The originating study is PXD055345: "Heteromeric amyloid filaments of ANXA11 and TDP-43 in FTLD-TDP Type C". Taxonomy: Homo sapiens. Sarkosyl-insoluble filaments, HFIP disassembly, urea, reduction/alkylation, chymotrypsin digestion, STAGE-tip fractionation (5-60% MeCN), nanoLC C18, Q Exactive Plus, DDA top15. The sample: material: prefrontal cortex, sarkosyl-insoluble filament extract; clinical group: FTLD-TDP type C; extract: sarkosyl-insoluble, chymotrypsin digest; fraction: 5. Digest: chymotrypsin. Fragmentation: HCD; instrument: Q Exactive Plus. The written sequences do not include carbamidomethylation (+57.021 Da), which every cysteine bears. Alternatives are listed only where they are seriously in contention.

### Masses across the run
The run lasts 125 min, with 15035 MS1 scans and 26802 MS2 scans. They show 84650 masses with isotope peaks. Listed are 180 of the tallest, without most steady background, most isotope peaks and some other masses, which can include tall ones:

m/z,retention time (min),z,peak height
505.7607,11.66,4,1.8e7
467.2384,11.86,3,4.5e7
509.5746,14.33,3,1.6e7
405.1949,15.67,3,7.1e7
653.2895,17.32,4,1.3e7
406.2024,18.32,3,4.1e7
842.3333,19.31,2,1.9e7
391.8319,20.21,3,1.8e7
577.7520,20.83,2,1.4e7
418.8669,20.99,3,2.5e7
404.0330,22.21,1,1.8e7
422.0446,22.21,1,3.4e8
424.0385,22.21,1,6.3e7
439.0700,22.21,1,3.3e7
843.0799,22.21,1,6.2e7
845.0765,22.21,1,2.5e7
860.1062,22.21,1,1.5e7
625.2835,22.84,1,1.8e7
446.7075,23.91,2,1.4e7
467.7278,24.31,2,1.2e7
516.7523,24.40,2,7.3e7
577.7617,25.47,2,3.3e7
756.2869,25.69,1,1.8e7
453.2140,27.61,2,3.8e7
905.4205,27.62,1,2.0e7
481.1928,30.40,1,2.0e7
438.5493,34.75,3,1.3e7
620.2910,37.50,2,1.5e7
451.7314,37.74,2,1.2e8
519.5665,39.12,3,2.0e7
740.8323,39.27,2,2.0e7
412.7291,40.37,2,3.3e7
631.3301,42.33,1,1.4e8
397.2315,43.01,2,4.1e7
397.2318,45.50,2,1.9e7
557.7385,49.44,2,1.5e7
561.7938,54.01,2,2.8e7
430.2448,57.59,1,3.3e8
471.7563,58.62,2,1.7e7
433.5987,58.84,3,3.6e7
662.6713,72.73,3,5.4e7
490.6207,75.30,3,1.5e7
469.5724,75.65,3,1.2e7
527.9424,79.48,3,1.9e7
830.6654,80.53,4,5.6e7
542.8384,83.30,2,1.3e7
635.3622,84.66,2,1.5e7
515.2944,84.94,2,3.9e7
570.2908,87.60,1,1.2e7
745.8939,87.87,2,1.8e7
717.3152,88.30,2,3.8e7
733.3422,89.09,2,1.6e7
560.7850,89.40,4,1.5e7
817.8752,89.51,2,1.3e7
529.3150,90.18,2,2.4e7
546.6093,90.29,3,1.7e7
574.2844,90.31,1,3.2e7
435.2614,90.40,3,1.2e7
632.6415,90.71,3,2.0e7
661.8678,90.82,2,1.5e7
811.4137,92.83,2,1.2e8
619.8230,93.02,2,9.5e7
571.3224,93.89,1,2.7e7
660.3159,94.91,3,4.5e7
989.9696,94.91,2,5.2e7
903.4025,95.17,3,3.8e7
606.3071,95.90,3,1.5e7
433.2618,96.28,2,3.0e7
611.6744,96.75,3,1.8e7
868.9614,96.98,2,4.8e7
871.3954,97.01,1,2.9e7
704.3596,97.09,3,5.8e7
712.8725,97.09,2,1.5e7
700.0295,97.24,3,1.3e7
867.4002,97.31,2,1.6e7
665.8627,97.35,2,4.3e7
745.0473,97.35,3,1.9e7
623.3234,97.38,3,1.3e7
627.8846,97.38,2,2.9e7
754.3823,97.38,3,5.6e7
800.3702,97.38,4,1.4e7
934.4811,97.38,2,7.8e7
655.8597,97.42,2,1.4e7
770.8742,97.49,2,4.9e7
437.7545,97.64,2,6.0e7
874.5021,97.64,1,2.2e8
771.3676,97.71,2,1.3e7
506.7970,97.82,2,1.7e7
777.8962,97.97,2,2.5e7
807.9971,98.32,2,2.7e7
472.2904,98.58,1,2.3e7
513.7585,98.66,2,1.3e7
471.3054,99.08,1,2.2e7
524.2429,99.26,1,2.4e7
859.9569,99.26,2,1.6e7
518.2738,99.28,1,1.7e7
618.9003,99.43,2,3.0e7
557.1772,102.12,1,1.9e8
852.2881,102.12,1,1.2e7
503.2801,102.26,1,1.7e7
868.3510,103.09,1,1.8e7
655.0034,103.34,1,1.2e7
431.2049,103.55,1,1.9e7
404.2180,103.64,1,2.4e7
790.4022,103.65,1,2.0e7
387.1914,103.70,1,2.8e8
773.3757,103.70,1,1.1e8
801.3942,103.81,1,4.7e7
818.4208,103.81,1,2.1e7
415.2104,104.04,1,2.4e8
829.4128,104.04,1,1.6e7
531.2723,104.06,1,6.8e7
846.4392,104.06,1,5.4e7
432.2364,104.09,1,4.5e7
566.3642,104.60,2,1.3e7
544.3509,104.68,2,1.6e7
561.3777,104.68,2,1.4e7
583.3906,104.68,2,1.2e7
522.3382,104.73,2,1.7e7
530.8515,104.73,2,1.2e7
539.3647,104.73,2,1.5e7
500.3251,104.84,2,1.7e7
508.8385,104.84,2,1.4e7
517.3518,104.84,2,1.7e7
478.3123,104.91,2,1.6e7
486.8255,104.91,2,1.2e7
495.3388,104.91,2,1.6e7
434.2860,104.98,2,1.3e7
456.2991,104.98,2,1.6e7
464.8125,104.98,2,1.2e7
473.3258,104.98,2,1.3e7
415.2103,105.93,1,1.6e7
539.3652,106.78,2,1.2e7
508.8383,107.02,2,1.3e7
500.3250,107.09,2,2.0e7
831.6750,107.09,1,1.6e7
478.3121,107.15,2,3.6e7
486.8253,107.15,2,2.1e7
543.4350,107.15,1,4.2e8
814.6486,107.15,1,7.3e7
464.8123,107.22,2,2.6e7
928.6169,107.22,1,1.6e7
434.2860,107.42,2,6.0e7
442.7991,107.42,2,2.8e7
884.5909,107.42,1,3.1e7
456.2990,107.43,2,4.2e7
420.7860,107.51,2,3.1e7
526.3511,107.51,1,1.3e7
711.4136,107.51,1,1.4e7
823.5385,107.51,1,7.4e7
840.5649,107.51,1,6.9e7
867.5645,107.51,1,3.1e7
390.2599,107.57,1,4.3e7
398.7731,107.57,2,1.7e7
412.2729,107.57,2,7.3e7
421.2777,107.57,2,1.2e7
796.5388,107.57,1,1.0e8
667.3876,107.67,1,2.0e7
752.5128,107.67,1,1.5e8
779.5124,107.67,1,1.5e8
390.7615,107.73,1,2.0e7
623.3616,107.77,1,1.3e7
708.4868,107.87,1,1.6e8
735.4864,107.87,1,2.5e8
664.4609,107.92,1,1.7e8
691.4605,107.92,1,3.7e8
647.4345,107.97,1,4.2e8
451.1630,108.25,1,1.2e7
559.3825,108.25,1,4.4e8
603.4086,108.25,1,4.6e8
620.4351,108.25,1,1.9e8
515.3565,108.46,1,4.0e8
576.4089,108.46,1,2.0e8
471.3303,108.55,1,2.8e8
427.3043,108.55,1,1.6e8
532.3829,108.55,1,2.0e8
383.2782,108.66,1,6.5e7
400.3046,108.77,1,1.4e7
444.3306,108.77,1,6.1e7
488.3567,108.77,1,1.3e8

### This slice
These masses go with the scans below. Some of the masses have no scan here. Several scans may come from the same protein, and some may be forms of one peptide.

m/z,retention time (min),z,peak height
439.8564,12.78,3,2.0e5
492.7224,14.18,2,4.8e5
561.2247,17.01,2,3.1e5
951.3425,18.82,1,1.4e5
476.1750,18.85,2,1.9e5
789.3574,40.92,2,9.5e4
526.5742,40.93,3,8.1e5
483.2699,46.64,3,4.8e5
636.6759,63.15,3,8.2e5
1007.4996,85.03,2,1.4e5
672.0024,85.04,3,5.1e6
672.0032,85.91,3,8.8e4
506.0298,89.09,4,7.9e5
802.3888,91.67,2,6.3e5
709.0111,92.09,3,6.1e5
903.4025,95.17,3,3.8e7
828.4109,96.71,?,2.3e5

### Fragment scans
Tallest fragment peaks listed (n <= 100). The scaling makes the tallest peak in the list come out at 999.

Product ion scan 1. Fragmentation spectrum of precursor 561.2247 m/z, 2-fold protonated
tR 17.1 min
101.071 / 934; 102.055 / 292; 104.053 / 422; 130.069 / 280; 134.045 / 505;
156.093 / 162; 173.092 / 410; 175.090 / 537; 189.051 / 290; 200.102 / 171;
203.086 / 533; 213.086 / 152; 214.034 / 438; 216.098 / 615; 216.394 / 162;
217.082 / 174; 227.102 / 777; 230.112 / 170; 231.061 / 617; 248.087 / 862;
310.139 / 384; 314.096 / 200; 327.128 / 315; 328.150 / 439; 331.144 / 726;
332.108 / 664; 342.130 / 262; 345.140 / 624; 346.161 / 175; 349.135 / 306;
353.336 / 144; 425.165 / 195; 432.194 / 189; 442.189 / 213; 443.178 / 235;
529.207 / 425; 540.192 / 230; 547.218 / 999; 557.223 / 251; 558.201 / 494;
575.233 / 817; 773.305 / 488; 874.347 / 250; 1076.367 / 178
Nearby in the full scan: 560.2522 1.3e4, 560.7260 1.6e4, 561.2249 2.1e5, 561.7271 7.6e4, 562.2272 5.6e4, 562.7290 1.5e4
Putative peptide: MAQTDPETND (0.99)
From: Chromatin target of PRMT1 protein (CHTOP, Q9Y3Y2)
Peak annotations:
101.071  imm Q
102.055  imm E
104.053  imm M
134.045  y1
175.090  a2
200.102  AQ internal
203.086  b2
213.086  DP internal
216.098  TN internal
217.082  TD internal
227.102  PE internal
230.112  QT internal
231.061  y2-NH3
248.087  y2
310.139  PET-H2O internal
327.128  QTD-H2O internal
328.150  PET internal
331.144  b3
332.108  y3-NH3
342.130  DPE internal
345.140  QTD internal
349.135  y3
432.194  b4
443.178  TDPE internal
529.207  b5-H2O
547.218  b5
557.223  y5-H2O
558.201  y5-NH3
575.233  y5
773.305  b7
874.347  b8

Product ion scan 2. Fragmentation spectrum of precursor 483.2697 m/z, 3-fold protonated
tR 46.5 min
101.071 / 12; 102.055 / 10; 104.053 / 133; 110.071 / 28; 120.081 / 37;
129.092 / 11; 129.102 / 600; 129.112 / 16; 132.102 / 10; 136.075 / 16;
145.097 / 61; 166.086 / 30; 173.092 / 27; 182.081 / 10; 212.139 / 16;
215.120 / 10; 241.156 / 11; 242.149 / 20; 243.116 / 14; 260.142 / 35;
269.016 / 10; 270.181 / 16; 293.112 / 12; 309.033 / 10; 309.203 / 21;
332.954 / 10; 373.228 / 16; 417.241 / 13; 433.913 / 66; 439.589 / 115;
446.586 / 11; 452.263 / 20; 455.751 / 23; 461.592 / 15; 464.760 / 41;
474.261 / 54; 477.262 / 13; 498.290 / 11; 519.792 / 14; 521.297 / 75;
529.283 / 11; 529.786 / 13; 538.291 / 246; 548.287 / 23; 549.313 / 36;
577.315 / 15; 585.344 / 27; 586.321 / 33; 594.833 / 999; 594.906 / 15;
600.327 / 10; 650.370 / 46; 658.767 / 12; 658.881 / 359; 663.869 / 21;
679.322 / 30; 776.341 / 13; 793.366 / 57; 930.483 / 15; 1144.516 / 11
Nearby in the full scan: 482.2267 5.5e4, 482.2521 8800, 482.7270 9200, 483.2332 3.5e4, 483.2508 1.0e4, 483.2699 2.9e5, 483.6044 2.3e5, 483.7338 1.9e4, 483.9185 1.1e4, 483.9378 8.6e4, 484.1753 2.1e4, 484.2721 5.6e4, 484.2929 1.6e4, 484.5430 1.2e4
Putative peptide: MKLQNQRGGRIF (0.99)
From: Ferritin heavy chain (FTH1, P02794)
Peak annotations:
101.071  imm Q
104.053  imm M
120.081  imm F
129.112  imm R
166.086  y1
242.149  LQ internal
243.116  b2-NH3
260.142  b2
373.228  b3
417.241  y7^2
439.589  y11^3
474.261  y8^2
477.262  precursor-H2O^3
538.291  y9^2
549.313  y5
586.321  y10-NH3^2
594.833  y10^2
650.370  y11-NH3^2
658.881  y11^2
930.483  y8-NH3

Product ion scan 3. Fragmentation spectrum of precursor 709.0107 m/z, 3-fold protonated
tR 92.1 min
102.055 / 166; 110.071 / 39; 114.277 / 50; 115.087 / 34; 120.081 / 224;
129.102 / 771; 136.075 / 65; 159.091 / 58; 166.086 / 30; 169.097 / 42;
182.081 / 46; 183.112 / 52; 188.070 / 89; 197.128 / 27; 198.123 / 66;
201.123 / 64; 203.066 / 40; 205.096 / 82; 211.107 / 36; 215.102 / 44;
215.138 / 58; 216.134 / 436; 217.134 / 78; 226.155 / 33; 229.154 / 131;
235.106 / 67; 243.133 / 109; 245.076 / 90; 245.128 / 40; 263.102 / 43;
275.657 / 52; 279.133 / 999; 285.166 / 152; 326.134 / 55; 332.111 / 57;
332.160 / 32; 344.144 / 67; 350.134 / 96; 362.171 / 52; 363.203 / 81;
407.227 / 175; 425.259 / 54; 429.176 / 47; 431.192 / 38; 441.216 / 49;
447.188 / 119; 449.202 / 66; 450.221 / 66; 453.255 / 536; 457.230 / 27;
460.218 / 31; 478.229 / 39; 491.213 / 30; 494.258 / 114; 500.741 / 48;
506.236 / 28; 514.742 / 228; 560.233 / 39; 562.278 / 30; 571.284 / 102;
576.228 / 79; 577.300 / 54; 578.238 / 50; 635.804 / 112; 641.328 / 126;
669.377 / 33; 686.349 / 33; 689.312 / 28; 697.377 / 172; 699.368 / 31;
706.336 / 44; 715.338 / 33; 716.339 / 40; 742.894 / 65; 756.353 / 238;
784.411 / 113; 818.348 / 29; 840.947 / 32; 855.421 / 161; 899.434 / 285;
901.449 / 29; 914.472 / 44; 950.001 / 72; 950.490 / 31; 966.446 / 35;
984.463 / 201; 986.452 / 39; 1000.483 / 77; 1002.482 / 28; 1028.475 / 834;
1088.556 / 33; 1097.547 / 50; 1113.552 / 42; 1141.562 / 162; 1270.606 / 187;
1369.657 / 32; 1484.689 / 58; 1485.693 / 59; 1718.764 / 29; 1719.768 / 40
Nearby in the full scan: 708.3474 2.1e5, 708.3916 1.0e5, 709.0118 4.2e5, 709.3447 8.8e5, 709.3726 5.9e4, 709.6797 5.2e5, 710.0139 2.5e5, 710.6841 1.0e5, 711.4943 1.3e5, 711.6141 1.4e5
Putative peptide: RQPAPFSDEIEVDFSKPY (0.99)
From: Choline-phosphate cytidylyltransferase A (PCYT1A, P49585)
Peak annotations:
102.055  imm E
120.081  imm F
136.075  imm Y
169.097  PA internal
182.081  y1
198.123  SK-H2O internal
203.066  SD internal
215.102  VD internal
215.138  EI-CO internal
216.134  SK internal
217.134  PF-CO internal
226.155  KP internal
235.106  FS internal
243.133  EI internal
245.076  DE internal
245.128  PF internal
263.102  DF internal
275.657  b5^2
279.133  y2
285.166  b2
326.134  EVD-H2O internal
332.111  SDE internal
332.160  PFS internal
344.144  EVD internal
350.134  FSD internal
362.171  VDF internal
363.203  FSK internal
407.227  y3
425.259  a4
441.216  b8-H2O^2
447.188  PFSD internal
449.202  VDFS internal
450.221  b8^2
453.255  b4
457.230  IEVD internal
478.229  DFSK internal
491.213  EVDF internal
494.258  y4
514.742  b9^2
562.278  b10-H2O^2
571.284  b10^2
576.228  PFSDE internal
635.804  b11^2
641.328  y5
669.377  a6
689.312  PFSDEI internal
697.377  b6
756.353  y6
784.411  b7
855.421  y7
899.434  b8
966.446  y8-H2O
984.463  y8
1000.483  a9
1028.475  b9
1097.547  y9
1141.562  b10
1270.606  b11
1484.689  b13
1485.693  b13+i

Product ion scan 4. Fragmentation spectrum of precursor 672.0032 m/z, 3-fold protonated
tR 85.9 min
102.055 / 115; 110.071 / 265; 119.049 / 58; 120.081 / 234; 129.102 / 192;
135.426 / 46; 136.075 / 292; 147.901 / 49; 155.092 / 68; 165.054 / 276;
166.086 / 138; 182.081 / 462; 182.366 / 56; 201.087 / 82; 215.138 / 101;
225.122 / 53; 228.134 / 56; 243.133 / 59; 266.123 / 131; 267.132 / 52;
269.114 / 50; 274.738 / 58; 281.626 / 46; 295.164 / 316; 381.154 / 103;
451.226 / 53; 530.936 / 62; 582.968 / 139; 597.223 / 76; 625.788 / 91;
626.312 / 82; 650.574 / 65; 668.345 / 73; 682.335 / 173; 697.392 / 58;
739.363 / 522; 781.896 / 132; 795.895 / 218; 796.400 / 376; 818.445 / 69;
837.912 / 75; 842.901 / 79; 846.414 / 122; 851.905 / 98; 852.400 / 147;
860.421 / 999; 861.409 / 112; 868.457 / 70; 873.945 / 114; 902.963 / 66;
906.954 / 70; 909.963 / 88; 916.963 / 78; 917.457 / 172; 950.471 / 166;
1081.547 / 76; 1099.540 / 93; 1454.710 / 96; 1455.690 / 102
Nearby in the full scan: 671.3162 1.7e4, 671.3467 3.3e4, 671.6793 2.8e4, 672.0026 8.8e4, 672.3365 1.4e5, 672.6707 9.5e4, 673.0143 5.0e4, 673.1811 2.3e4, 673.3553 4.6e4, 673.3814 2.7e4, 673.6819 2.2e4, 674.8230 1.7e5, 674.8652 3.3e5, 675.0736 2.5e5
Putative peptide: HQDSEAAINRQINLELY (0.99)
From: Ferritin heavy chain (FTH1, P02794)
Peak annotations:
102.055  imm E
110.071  imm H
136.075  imm Y
182.081  y1
201.087  EA internal
215.138  LE-CO internal
225.122  LE-H2O internal
228.134  IN internal
243.133  LE internal
266.123  b2
295.164  y2
381.154  b3
597.223  b5
625.788  b11^2
626.312  y16^3
682.335  b12^2
739.363  b13^2
795.895  b14^2
796.400  b14^2+i
851.905  b15-NH3^2
852.400  b15-NH3^2+i
860.421  b15^2
916.963  b16^2

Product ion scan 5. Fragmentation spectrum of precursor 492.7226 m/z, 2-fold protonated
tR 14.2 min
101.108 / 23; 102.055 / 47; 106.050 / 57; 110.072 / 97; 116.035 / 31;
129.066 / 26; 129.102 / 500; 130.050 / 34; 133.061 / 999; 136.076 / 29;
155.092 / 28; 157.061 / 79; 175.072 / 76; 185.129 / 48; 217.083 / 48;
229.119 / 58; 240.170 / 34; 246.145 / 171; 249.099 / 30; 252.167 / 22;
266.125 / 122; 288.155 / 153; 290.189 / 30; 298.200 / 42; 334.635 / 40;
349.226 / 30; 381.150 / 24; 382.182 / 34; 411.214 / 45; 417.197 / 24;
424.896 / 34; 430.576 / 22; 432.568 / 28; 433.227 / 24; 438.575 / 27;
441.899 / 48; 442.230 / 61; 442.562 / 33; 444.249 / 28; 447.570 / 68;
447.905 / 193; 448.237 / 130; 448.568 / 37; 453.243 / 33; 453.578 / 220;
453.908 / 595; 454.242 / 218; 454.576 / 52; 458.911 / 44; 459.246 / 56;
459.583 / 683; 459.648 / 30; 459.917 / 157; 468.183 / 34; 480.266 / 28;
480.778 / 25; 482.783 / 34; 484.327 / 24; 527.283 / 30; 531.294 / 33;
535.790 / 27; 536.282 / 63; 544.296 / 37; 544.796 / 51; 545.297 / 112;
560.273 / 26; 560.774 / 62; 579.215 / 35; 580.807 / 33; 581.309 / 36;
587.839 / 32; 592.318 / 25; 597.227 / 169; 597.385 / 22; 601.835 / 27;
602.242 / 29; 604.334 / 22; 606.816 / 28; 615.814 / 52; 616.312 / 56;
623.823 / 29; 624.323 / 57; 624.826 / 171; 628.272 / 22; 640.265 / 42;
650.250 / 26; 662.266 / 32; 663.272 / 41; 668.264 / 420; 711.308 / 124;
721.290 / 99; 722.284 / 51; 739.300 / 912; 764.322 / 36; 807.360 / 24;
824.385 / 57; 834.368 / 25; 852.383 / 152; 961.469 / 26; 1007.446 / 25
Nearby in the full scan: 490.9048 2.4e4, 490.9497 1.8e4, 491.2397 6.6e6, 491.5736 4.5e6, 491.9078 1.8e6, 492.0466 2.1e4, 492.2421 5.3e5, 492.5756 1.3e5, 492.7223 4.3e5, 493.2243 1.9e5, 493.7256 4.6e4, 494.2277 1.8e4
Against scan 4, the neutral mass is about 1029.56 Da lighter. Recurring here: scan 4's b2, b3 and b5.
Putative peptide: HQDSEAAIN (0.99)
From: Ferritin heavy chain (FTH1, P02794)
Peak annotations:
102.055  imm E
110.072  imm H
116.035  y1-NH3
133.061  y1
229.119  y2-NH3
246.145  y2
249.099  b2-NH3
266.125  b2
334.635  b6^2
381.150  b3
468.183  b4
579.215  b5-H2O
597.227  b5
640.265  a6
650.250  b6-H2O
668.264  b6
711.308  a7
721.290  b7-H2O
739.300  b7
824.385  a8
834.368  b8-H2O
852.383  b8

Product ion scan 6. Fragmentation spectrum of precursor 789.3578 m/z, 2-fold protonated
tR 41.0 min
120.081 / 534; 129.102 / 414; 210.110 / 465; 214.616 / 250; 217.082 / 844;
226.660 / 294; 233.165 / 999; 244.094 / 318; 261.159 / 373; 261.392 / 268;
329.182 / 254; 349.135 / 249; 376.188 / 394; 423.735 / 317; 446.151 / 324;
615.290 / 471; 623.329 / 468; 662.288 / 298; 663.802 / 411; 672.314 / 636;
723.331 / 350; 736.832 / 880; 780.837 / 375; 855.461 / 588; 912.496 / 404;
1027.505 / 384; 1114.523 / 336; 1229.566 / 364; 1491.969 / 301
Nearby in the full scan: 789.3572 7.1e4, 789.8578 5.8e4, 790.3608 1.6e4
Putative peptide: LFDKHTLGDSDNES (0.99)
From: Ferritin heavy chain (FTH1, P02794)
Peak annotations:
120.081  imm F
217.082  y2-H2O
233.165  a2
244.094  NE internal
261.159  b2
349.135  y3
376.188  b3
446.151  y4-H2O
615.290  b11^2
623.329  b5-H2O
663.802  b12-NH3^2
672.314  b12^2
736.832  b13^2
780.837  precursor-NH3^2
855.461  b7
912.496  b8
1027.505  b9
1229.566  b11

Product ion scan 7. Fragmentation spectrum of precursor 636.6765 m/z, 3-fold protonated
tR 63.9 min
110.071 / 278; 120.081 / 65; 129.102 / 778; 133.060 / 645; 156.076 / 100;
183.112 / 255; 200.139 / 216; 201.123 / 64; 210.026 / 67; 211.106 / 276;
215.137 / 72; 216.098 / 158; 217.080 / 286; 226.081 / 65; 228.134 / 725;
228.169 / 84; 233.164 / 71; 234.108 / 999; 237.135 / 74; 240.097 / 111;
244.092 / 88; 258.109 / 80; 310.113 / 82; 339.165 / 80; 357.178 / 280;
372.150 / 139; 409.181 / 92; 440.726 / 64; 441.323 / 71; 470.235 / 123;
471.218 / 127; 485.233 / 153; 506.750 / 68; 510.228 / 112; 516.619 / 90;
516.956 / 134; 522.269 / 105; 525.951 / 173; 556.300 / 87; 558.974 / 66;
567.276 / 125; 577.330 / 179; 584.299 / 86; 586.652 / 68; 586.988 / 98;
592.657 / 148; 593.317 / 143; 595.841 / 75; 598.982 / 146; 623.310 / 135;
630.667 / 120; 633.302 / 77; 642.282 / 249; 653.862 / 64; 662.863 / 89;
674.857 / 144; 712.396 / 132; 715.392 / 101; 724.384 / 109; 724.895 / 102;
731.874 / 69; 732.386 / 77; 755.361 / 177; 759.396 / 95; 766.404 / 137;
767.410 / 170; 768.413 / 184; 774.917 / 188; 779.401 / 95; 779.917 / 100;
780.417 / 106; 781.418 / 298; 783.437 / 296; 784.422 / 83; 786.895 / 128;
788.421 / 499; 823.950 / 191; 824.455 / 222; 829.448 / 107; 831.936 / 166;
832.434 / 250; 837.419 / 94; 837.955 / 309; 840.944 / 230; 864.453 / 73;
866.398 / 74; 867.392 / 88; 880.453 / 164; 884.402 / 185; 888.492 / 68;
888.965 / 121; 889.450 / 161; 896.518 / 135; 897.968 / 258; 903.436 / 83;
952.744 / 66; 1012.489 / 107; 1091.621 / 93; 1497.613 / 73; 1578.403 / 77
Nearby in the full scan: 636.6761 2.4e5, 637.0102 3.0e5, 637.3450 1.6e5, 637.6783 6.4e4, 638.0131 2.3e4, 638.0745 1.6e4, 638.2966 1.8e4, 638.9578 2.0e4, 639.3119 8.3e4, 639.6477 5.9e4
Putative peptide: LNEQVKAIKELGDHVTN (0.99)
From: Ferritin heavy chain (FTH1, P02794)
Peak annotations:
110.071  imm H
133.060  y1
183.112  VT-H2O internal
200.139  a2
201.123  VT internal
211.106  b2-NH3
216.098  y2-H2O
217.080  y2-NH3
226.081  NE-H2O internal
228.134  b2
228.169  VK internal
234.108  y2
237.135  HV internal
240.097  EQ-H2O internal
244.092  NE internal
258.109  EQ internal
310.113  GDH internal
339.165  b3-H2O
357.178  b3
372.150  NEQ internal
409.181  GDHV internal
470.235  y4
471.218  NEQV internal
485.233  b4
506.750  y9^2
567.276  b5-NH3
577.330  b10^2
584.299  b5
598.982  y16^3
630.667  precursor-H2O^3
642.282  y6
653.862  b12-NH3^2
662.863  y12^2
712.396  b6
755.361  y7
766.404  b7-NH3
767.410  y14-H2O^2
779.917  b14-NH3^2
780.417  b14-NH3^2+i
783.437  b7
788.421  b14^2
829.448  b15-NH3^2
831.936  y15-H2O^2
832.434  y15-NH3^2
837.955  b15^2
840.944  y15^2
866.398  y8-H2O
867.392  y8-NH3
884.402  y8
888.492  b16^2
888.965  y16-H2O^2
889.450  y16-NH3^2
896.518  b8
897.968  y16^2
1012.489  y9

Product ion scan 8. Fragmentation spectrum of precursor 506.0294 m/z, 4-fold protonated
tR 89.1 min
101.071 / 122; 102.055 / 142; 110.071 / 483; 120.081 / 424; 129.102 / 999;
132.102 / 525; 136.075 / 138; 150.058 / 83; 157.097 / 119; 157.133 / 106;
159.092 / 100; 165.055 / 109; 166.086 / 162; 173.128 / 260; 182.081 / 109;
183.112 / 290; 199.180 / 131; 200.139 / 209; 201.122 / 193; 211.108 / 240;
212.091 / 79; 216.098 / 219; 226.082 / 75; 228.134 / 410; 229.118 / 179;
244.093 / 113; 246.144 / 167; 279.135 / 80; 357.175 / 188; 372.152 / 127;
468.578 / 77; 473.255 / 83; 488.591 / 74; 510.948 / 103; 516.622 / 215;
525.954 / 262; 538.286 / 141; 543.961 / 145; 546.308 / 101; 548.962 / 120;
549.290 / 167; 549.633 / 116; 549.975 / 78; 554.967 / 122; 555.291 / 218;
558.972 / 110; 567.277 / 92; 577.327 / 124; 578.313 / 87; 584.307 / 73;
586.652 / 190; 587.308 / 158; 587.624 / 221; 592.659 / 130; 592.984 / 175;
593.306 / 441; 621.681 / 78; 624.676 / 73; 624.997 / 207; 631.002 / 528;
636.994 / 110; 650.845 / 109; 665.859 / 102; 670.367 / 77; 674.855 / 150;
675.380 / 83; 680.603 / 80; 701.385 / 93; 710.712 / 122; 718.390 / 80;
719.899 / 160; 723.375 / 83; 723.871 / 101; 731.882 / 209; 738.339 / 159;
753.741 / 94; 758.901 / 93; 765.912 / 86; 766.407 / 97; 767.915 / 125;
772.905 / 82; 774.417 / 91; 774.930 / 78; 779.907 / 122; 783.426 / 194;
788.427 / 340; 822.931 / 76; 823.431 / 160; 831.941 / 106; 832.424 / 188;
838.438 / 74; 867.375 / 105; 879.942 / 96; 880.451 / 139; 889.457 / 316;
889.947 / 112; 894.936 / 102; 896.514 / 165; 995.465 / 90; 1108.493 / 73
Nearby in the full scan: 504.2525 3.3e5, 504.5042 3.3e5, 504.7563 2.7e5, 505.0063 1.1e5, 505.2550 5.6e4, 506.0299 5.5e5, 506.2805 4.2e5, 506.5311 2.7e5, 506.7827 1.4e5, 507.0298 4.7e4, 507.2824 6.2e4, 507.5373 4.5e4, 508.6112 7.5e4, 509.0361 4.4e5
Compared with scan 7, the neutral mass is about 113.08 Da heavier. The peaks in common include that scan's b2, b3, b5, b7, b8, b10^2 and b14^2. Shifted by that mass: scan 7's y1 to 246.144 (y2 here).
Putative peptide: LNEQVKAIKELGDHVTNL (0.99)
From: Ferritin heavy chain (FTH1, P02794)
Peak annotations:
101.071  imm Q
102.055  imm E
110.071  imm H
132.102  y1
200.139  a2
211.108  b2-NH3
228.134  b2
229.118  y2-NH3
246.144  y2
357.175  b3
372.152  NEQ internal
525.954  b14^3
558.972  b15^3
567.277  b5-NH3
577.327  b10^2
584.307  b5
592.659  b16^3
719.899  b13^2
738.339  y7-NH3
766.407  b7-NH3
779.907  b14-NH3^2
783.426  b7
788.427  b14^2
896.514  b8

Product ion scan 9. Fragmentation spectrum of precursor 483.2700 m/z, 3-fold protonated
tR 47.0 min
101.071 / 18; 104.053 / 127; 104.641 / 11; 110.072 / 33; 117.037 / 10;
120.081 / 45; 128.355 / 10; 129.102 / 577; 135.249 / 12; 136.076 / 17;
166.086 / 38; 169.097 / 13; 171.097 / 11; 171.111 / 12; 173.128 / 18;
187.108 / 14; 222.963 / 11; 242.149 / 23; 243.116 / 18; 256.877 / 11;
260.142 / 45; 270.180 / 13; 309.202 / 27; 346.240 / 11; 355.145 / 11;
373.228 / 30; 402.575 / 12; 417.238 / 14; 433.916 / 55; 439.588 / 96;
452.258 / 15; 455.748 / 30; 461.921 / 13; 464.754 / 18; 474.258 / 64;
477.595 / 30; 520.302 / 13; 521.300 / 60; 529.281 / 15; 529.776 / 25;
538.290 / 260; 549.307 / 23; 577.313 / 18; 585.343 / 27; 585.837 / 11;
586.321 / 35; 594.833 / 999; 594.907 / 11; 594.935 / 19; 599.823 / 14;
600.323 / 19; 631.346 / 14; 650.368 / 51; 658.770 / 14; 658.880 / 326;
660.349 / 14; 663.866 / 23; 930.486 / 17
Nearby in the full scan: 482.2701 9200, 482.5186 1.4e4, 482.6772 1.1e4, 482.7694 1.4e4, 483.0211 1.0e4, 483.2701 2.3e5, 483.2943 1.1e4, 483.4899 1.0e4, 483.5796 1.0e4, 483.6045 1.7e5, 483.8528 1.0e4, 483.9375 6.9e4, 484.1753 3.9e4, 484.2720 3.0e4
The same precursor as scan 2. Recurring here: that scan's b3, y1, y7^2, y8^2, y9^2, y10^2, y11^2 and y11^3.
Putative peptide: MKLQNQRGGRIF (0.99)
From: Ferritin heavy chain (FTH1, P02794)
Peak annotations:
101.071  imm Q
104.053  imm M
120.081  imm F
166.086  y1
242.149  LQ internal
243.116  b2-NH3
260.142  b2
373.228  b3
417.238  y7^2
439.588  y11^3
474.258  y8^2
477.595  precursor-NH3^3
529.776  y9-NH3^2
538.290  y9^2
586.321  y10-NH3^2
594.833  y10^2
650.368  y11-NH3^2
658.880  y11^2
930.486  y8-NH3

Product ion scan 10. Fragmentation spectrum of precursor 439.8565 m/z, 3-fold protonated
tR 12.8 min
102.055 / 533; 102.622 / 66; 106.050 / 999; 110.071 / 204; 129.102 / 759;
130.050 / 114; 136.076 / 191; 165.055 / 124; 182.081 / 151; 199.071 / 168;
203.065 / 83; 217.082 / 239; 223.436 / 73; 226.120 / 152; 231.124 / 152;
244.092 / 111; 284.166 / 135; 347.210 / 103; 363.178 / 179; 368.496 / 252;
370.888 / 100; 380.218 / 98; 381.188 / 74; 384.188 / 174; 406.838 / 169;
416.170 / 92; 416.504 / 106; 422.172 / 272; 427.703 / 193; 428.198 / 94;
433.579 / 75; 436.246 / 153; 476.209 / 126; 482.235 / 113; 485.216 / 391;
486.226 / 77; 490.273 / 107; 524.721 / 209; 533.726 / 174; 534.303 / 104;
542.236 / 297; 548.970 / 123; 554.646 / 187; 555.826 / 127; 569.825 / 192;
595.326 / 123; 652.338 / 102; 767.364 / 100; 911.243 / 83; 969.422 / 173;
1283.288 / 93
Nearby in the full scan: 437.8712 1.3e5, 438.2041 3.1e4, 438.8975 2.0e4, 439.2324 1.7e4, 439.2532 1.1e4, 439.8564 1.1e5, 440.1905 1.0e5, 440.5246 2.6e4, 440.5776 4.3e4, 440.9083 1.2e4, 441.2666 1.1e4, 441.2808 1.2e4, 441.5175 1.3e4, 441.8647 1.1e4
Relative to scan 6, this peptide measures about 260.15 Da lighter. Shifted by that mass, divided by the ion's charge: scan 6's b8 to 652.338 (b6 here), b9 to 767.364 (b7 here), b11 to 969.422 (b9 here), b11^2 to 485.216 (b9^2 here), b12^2 to 542.236 (b10^2 here).
Putative peptide: DKHTLGDSDNES (0.99)
From: Ferritin heavy chain (FTH1, P02794)
Peak annotations:
102.055  imm E
106.050  y1
110.071  imm H
203.065  DS internal
217.082  y2-H2O
226.120  b2-H2O
244.092  NE internal
363.178  b3-H2O
381.188  b3
384.188  b7^2
427.703  b8^2
476.209  b9-H2O^2
482.235  b4
485.216  b9^2
533.726  b10-NH3^2
542.236  b10^2
595.326  b5
652.338  b6
767.364  b7
969.422  b9

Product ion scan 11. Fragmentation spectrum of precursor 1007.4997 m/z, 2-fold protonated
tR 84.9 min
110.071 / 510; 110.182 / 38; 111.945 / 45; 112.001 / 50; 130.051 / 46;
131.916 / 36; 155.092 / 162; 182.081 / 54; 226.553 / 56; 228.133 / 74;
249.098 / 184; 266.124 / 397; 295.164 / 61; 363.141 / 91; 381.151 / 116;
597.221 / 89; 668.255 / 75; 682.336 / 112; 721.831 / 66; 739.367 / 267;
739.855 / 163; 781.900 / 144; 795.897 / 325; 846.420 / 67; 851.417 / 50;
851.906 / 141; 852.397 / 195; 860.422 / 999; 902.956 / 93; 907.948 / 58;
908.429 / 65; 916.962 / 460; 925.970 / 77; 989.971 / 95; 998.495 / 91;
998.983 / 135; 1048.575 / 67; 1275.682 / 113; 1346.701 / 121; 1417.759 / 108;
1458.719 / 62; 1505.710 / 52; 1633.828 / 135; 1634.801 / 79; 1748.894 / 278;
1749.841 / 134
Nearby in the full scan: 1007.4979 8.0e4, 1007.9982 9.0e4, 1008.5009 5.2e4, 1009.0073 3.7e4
The same neutral mass as scan 4, in a different charge state. Shared peaks include scan 4's b5, b12^2, b13^2, b14^2, b15^2, b16^2, y1 and y2.
Putative peptide: HQDSEAAINRQINLELY (0.99)
From: Ferritin heavy chain (FTH1, P02794)
Peak annotations:
110.071  imm H
182.081  y1
228.133  IN internal
249.098  b2-NH3
266.124  b2
295.164  y2
363.141  b3-H2O
381.151  b3
597.221  b5
668.255  b6
682.336  b12^2
739.367  b13^2
795.897  b14^2
851.417  b15-H2O^2
851.906  b15-NH3^2
852.397  b8
860.422  b15^2
907.948  b16-H2O^2
916.962  b16^2
998.495  precursor-H2O^2
998.983  precursor-NH3^2
1048.575  y8
1275.682  y10
1417.759  y12
1633.828  y14
1748.894  y15

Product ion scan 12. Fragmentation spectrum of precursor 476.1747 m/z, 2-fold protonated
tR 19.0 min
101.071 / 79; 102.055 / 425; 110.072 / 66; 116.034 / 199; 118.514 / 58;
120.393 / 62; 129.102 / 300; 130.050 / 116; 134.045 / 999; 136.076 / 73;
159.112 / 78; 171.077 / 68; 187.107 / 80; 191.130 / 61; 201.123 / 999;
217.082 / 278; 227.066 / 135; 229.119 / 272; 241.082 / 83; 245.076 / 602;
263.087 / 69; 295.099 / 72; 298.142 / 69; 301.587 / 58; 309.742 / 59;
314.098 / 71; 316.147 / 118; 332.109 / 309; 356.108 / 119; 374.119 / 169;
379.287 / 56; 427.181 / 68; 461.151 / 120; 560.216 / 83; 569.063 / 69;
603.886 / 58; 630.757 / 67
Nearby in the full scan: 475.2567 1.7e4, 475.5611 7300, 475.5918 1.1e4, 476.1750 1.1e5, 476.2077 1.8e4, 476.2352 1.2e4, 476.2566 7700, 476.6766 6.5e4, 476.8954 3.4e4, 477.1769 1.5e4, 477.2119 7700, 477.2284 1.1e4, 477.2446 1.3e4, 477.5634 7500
Putative peptide: DISEDEED (0.90)
From: Choline-phosphate cytidylyltransferase A (PCYT1A, P49585)
Peak annotations:
102.055  imm E
116.034  y1-H2O
134.045  y1
201.123  a2
217.082  SE internal
229.119  b2
245.076  y2-H2O
263.087  y2
298.142  b3-H2O
314.098  SED-H2O internal
316.147  b3
332.109  SED internal
374.119  y3-H2O
427.181  b4-H2O
461.151  SEDE internal
560.216  b5

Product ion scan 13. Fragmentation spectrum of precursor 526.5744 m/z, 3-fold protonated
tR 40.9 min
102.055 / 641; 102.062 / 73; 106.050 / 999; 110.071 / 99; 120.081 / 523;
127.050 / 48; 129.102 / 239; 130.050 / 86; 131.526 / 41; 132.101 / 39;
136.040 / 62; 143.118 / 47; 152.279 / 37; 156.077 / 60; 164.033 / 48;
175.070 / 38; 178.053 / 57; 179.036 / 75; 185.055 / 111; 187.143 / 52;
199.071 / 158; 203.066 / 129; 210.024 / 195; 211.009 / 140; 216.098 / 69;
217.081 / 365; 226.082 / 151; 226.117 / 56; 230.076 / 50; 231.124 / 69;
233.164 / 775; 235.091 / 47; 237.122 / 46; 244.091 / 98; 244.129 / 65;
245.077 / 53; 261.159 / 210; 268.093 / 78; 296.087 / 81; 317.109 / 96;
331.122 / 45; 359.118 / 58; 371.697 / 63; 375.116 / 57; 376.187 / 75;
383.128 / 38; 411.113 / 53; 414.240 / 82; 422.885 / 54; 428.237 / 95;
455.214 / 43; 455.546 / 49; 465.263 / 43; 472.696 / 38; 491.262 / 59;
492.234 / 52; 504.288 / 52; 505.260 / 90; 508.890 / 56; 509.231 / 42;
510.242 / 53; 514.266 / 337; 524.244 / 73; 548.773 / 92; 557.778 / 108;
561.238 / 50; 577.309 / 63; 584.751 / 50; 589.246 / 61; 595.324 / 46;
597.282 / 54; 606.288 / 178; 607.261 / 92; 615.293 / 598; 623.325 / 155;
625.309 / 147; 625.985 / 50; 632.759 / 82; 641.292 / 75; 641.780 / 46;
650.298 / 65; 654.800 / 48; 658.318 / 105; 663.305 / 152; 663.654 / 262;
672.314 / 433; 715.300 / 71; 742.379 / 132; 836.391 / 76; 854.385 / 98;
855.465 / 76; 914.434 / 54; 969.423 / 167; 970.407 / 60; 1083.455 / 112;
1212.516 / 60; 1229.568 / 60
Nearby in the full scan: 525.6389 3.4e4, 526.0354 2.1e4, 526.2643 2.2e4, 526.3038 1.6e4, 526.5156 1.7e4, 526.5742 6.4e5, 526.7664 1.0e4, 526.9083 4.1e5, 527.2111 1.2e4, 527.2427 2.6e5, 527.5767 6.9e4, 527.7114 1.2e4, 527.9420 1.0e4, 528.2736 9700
Same neutral mass as scan 6, in a different charge state and at about the same time. Recurring here: scan 6's b2, b3, b7, b11, b11^2 and b12^2.
Putative peptide: LFDKHTLGDSDNES (0.99)
From: Ferritin heavy chain (FTH1, P02794)
Peak annotations:
102.055  imm E
106.050  y1
110.071  imm H
120.081  imm F
175.070  DS-CO internal
185.055  DS-H2O internal
203.066  DS internal
216.098  NE-CO internal
217.081  y2-H2O
226.082  NE-H2O internal
230.076  DN internal
233.164  a2
235.091  y2
244.091  NE internal
244.129  b4-NH3^2
261.159  b2
317.109  SDN internal
331.122  y3-H2O
359.118  DNE internal
371.697  b6^2
375.116  GDSD internal
376.187  b3
428.237  b7^2
504.288  b4
505.260  b9-H2O^2
514.266  b9^2
548.773  b10-H2O^2
557.778  b10^2
606.288  b11-H2O^2
615.293  b11^2
623.325  b5-H2O
663.305  b12-H2O^2
672.314  b12^2
742.379  b6
855.465  b7
1229.568  b11

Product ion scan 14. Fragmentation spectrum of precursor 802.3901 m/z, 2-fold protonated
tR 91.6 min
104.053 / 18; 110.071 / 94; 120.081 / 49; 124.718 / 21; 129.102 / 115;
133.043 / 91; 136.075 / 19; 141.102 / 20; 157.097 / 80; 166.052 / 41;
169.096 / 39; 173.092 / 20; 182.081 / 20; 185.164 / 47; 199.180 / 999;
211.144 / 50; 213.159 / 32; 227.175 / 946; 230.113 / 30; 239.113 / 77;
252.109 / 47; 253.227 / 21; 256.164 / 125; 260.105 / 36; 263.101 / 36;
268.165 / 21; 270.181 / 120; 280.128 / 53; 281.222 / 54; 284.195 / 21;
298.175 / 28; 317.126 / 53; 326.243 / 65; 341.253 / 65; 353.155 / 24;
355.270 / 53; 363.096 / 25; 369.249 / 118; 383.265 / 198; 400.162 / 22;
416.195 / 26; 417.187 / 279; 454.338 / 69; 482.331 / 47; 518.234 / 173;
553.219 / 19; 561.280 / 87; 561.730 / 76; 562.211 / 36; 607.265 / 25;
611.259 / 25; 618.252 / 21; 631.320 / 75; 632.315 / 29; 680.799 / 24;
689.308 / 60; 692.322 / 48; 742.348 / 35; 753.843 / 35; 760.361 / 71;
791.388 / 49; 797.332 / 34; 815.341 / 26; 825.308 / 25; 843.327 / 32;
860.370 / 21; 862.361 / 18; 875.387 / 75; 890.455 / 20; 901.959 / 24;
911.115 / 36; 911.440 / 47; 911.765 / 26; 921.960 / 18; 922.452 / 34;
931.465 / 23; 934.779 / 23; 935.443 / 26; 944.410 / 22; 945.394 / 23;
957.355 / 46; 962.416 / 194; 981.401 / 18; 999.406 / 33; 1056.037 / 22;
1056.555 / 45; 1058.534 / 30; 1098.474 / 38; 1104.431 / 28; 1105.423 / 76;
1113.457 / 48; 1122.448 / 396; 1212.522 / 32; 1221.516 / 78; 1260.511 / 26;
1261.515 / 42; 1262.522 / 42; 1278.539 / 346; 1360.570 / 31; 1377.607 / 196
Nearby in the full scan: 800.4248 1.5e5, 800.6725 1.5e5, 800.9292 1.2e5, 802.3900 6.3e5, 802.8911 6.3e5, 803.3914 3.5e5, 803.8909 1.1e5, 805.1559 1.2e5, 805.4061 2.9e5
Putative peptide: LIVGVCSDELTHNF (0.99)
From: Choline-phosphate cytidylyltransferase A (PCYT1A, P49585)
Peak annotations:
110.071  imm H
120.081  imm F
129.102  VG-CO internal
133.043  imm C(cam)
157.097  VG internal
185.164  IV-CO internal
199.180  a2
213.159  IV internal
227.175  b2
239.113  TH internal
252.109  HN internal
256.164  VGV internal
260.105  VC internal
263.101  y2-NH3
270.181  IVG internal
280.128  y2
317.126  GVC internal
326.243  b3
353.155  THN internal
355.270  a4
363.096  CSD internal
369.249  IVGV internal
383.265  b4
400.162  y3-NH3
416.195  VGVC internal
417.187  y3
454.338  a5
482.331  b5
518.234  y4
553.219  y9-NH3^2
561.730  y9^2
611.259  y10^2
631.320  y5
680.799  y12-NH3^2
689.308  y12^2
742.348  y6-H2O
760.361  y6
875.387  y7
944.410  y8-H2O
945.394  y8-NH3
962.416  y8
1104.431  y9-H2O
1105.423  y9-NH3
1122.448  y9
1221.516  y10
1261.515  y11-NH3
1262.522  y11-NH3+i
1278.539  y11
1360.570  y12-NH3
1377.607  y12

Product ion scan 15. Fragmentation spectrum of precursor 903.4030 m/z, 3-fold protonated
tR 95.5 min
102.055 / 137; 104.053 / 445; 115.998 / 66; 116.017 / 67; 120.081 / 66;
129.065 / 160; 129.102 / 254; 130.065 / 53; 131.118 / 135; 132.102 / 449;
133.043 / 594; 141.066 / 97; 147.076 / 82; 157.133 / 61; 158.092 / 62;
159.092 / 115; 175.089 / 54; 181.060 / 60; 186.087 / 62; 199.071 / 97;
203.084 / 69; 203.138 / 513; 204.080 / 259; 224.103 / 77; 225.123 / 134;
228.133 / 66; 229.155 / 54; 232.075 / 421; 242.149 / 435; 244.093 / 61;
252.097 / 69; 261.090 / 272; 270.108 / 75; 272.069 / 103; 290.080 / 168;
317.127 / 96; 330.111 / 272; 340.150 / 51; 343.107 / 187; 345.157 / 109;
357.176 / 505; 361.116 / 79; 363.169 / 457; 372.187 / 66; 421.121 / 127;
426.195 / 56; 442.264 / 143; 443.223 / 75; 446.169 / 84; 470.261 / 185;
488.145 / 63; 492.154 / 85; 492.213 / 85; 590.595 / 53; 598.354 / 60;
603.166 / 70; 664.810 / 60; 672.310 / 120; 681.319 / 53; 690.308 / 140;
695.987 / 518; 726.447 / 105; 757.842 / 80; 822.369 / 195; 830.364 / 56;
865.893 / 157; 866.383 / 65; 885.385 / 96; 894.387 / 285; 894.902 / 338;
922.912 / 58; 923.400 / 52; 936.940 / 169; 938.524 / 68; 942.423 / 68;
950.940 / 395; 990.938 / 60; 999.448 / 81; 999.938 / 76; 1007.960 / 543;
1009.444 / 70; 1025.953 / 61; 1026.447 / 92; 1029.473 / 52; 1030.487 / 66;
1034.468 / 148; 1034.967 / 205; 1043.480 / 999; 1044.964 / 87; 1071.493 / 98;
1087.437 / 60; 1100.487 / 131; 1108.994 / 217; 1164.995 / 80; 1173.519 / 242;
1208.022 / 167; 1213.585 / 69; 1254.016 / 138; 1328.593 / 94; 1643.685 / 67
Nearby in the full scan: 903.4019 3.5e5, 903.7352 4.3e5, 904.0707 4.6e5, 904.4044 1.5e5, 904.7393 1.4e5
Putative peptide: LQDIKKPDCDDWESGLNAMECAL (0.99)
From: Ferritin heavy chain (FTH1, P02794)
Peak annotations:
102.055  imm E
104.053  imm M
132.102  y1
133.043  imm C(cam)
158.092  NA-CO internal
159.092  imm W
175.089  AM-CO internal
186.087  NA internal
203.084  AM internal
203.138  y2
204.080  CA-CO internal
225.123  b2-NH3
228.133  LN internal
232.075  CA internal
242.149  b2
244.093  QD internal
261.090  ME internal
272.069  EC-H2O internal
290.080  EC internal
317.127  NAM internal
340.150  b3-NH3
343.107  ECA-H2O internal
345.157  y3-H2O
357.176  b3
361.116  ECA internal
363.169  y3
372.187  SGLN internal
421.121  MEC internal
442.264  a4
446.169  NAME internal
470.261  b4
488.145  PDCD internal
492.154  AMEC internal
492.213  y4
598.354  b5
603.166  PDCDD internal
664.810  b11^2
726.447  b6
757.842  b12^2
822.369  b13^2
865.893  b14^2
885.385  b15-H2O^2
938.524  b8
942.423  b16-NH3^2
950.940  b16^2
999.448  b17-NH3^2
1007.960  b17^2
1034.468  b18-H2O^2
1034.967  b18-NH3^2
1043.480  b18^2
1100.487  b19-NH3^2
1108.994  b19^2
1173.519  b20^2
1213.585  b10

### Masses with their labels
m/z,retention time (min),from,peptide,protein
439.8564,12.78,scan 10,DKHTLGDSDNES,FTH1
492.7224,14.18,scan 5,HQDSEAAIN,FTH1
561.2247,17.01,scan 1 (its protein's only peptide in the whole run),MAQTDPETND,CHTOP (rests on one peptide)
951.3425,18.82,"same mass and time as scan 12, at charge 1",DISEDEED,PCYT1A
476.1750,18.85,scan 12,DISEDEED,PCYT1A
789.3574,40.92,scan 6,LFDKHTLGDSDNES,FTH1
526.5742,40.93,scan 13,LFDKHTLGDSDNES,FTH1
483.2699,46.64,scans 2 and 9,MKLQNQRGGRIF,FTH1
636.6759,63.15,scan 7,LNEQVKAIKELGDHVTN,FTH1
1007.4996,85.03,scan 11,HQDSEAAINRQINLELY,FTH1
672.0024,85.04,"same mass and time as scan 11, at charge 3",HQDSEAAINRQINLELY,FTH1
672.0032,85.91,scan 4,HQDSEAAINRQINLELY,FTH1
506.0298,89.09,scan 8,LNEQVKAIKELGDHVTNL,FTH1
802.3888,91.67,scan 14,LIVGVCSDELTHNF,PCYT1A
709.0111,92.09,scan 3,RQPAPFSDEIEVDFSKPY,PCYT1A
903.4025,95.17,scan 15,LQDIKKPDCDDWESGLNAMECAL,FTH1
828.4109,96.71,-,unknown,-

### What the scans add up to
- Scans 2, 4, 5, 6, 7, 8, 9, 10, 11, 13 and 15: 8 peptides of Ferritin heavy chain (FTH1, P02794). These scans cover residues 14-30, 71-105, 139-156 and 170-183 of its 183 residues.
- Scans 3, 12 and 14: 3 peptides of Choline-phosphate cytidylyltransferase A (PCYT1A, P49585). These scans cover residues 42-59, 108-121 and 360-367 of its 367 residues.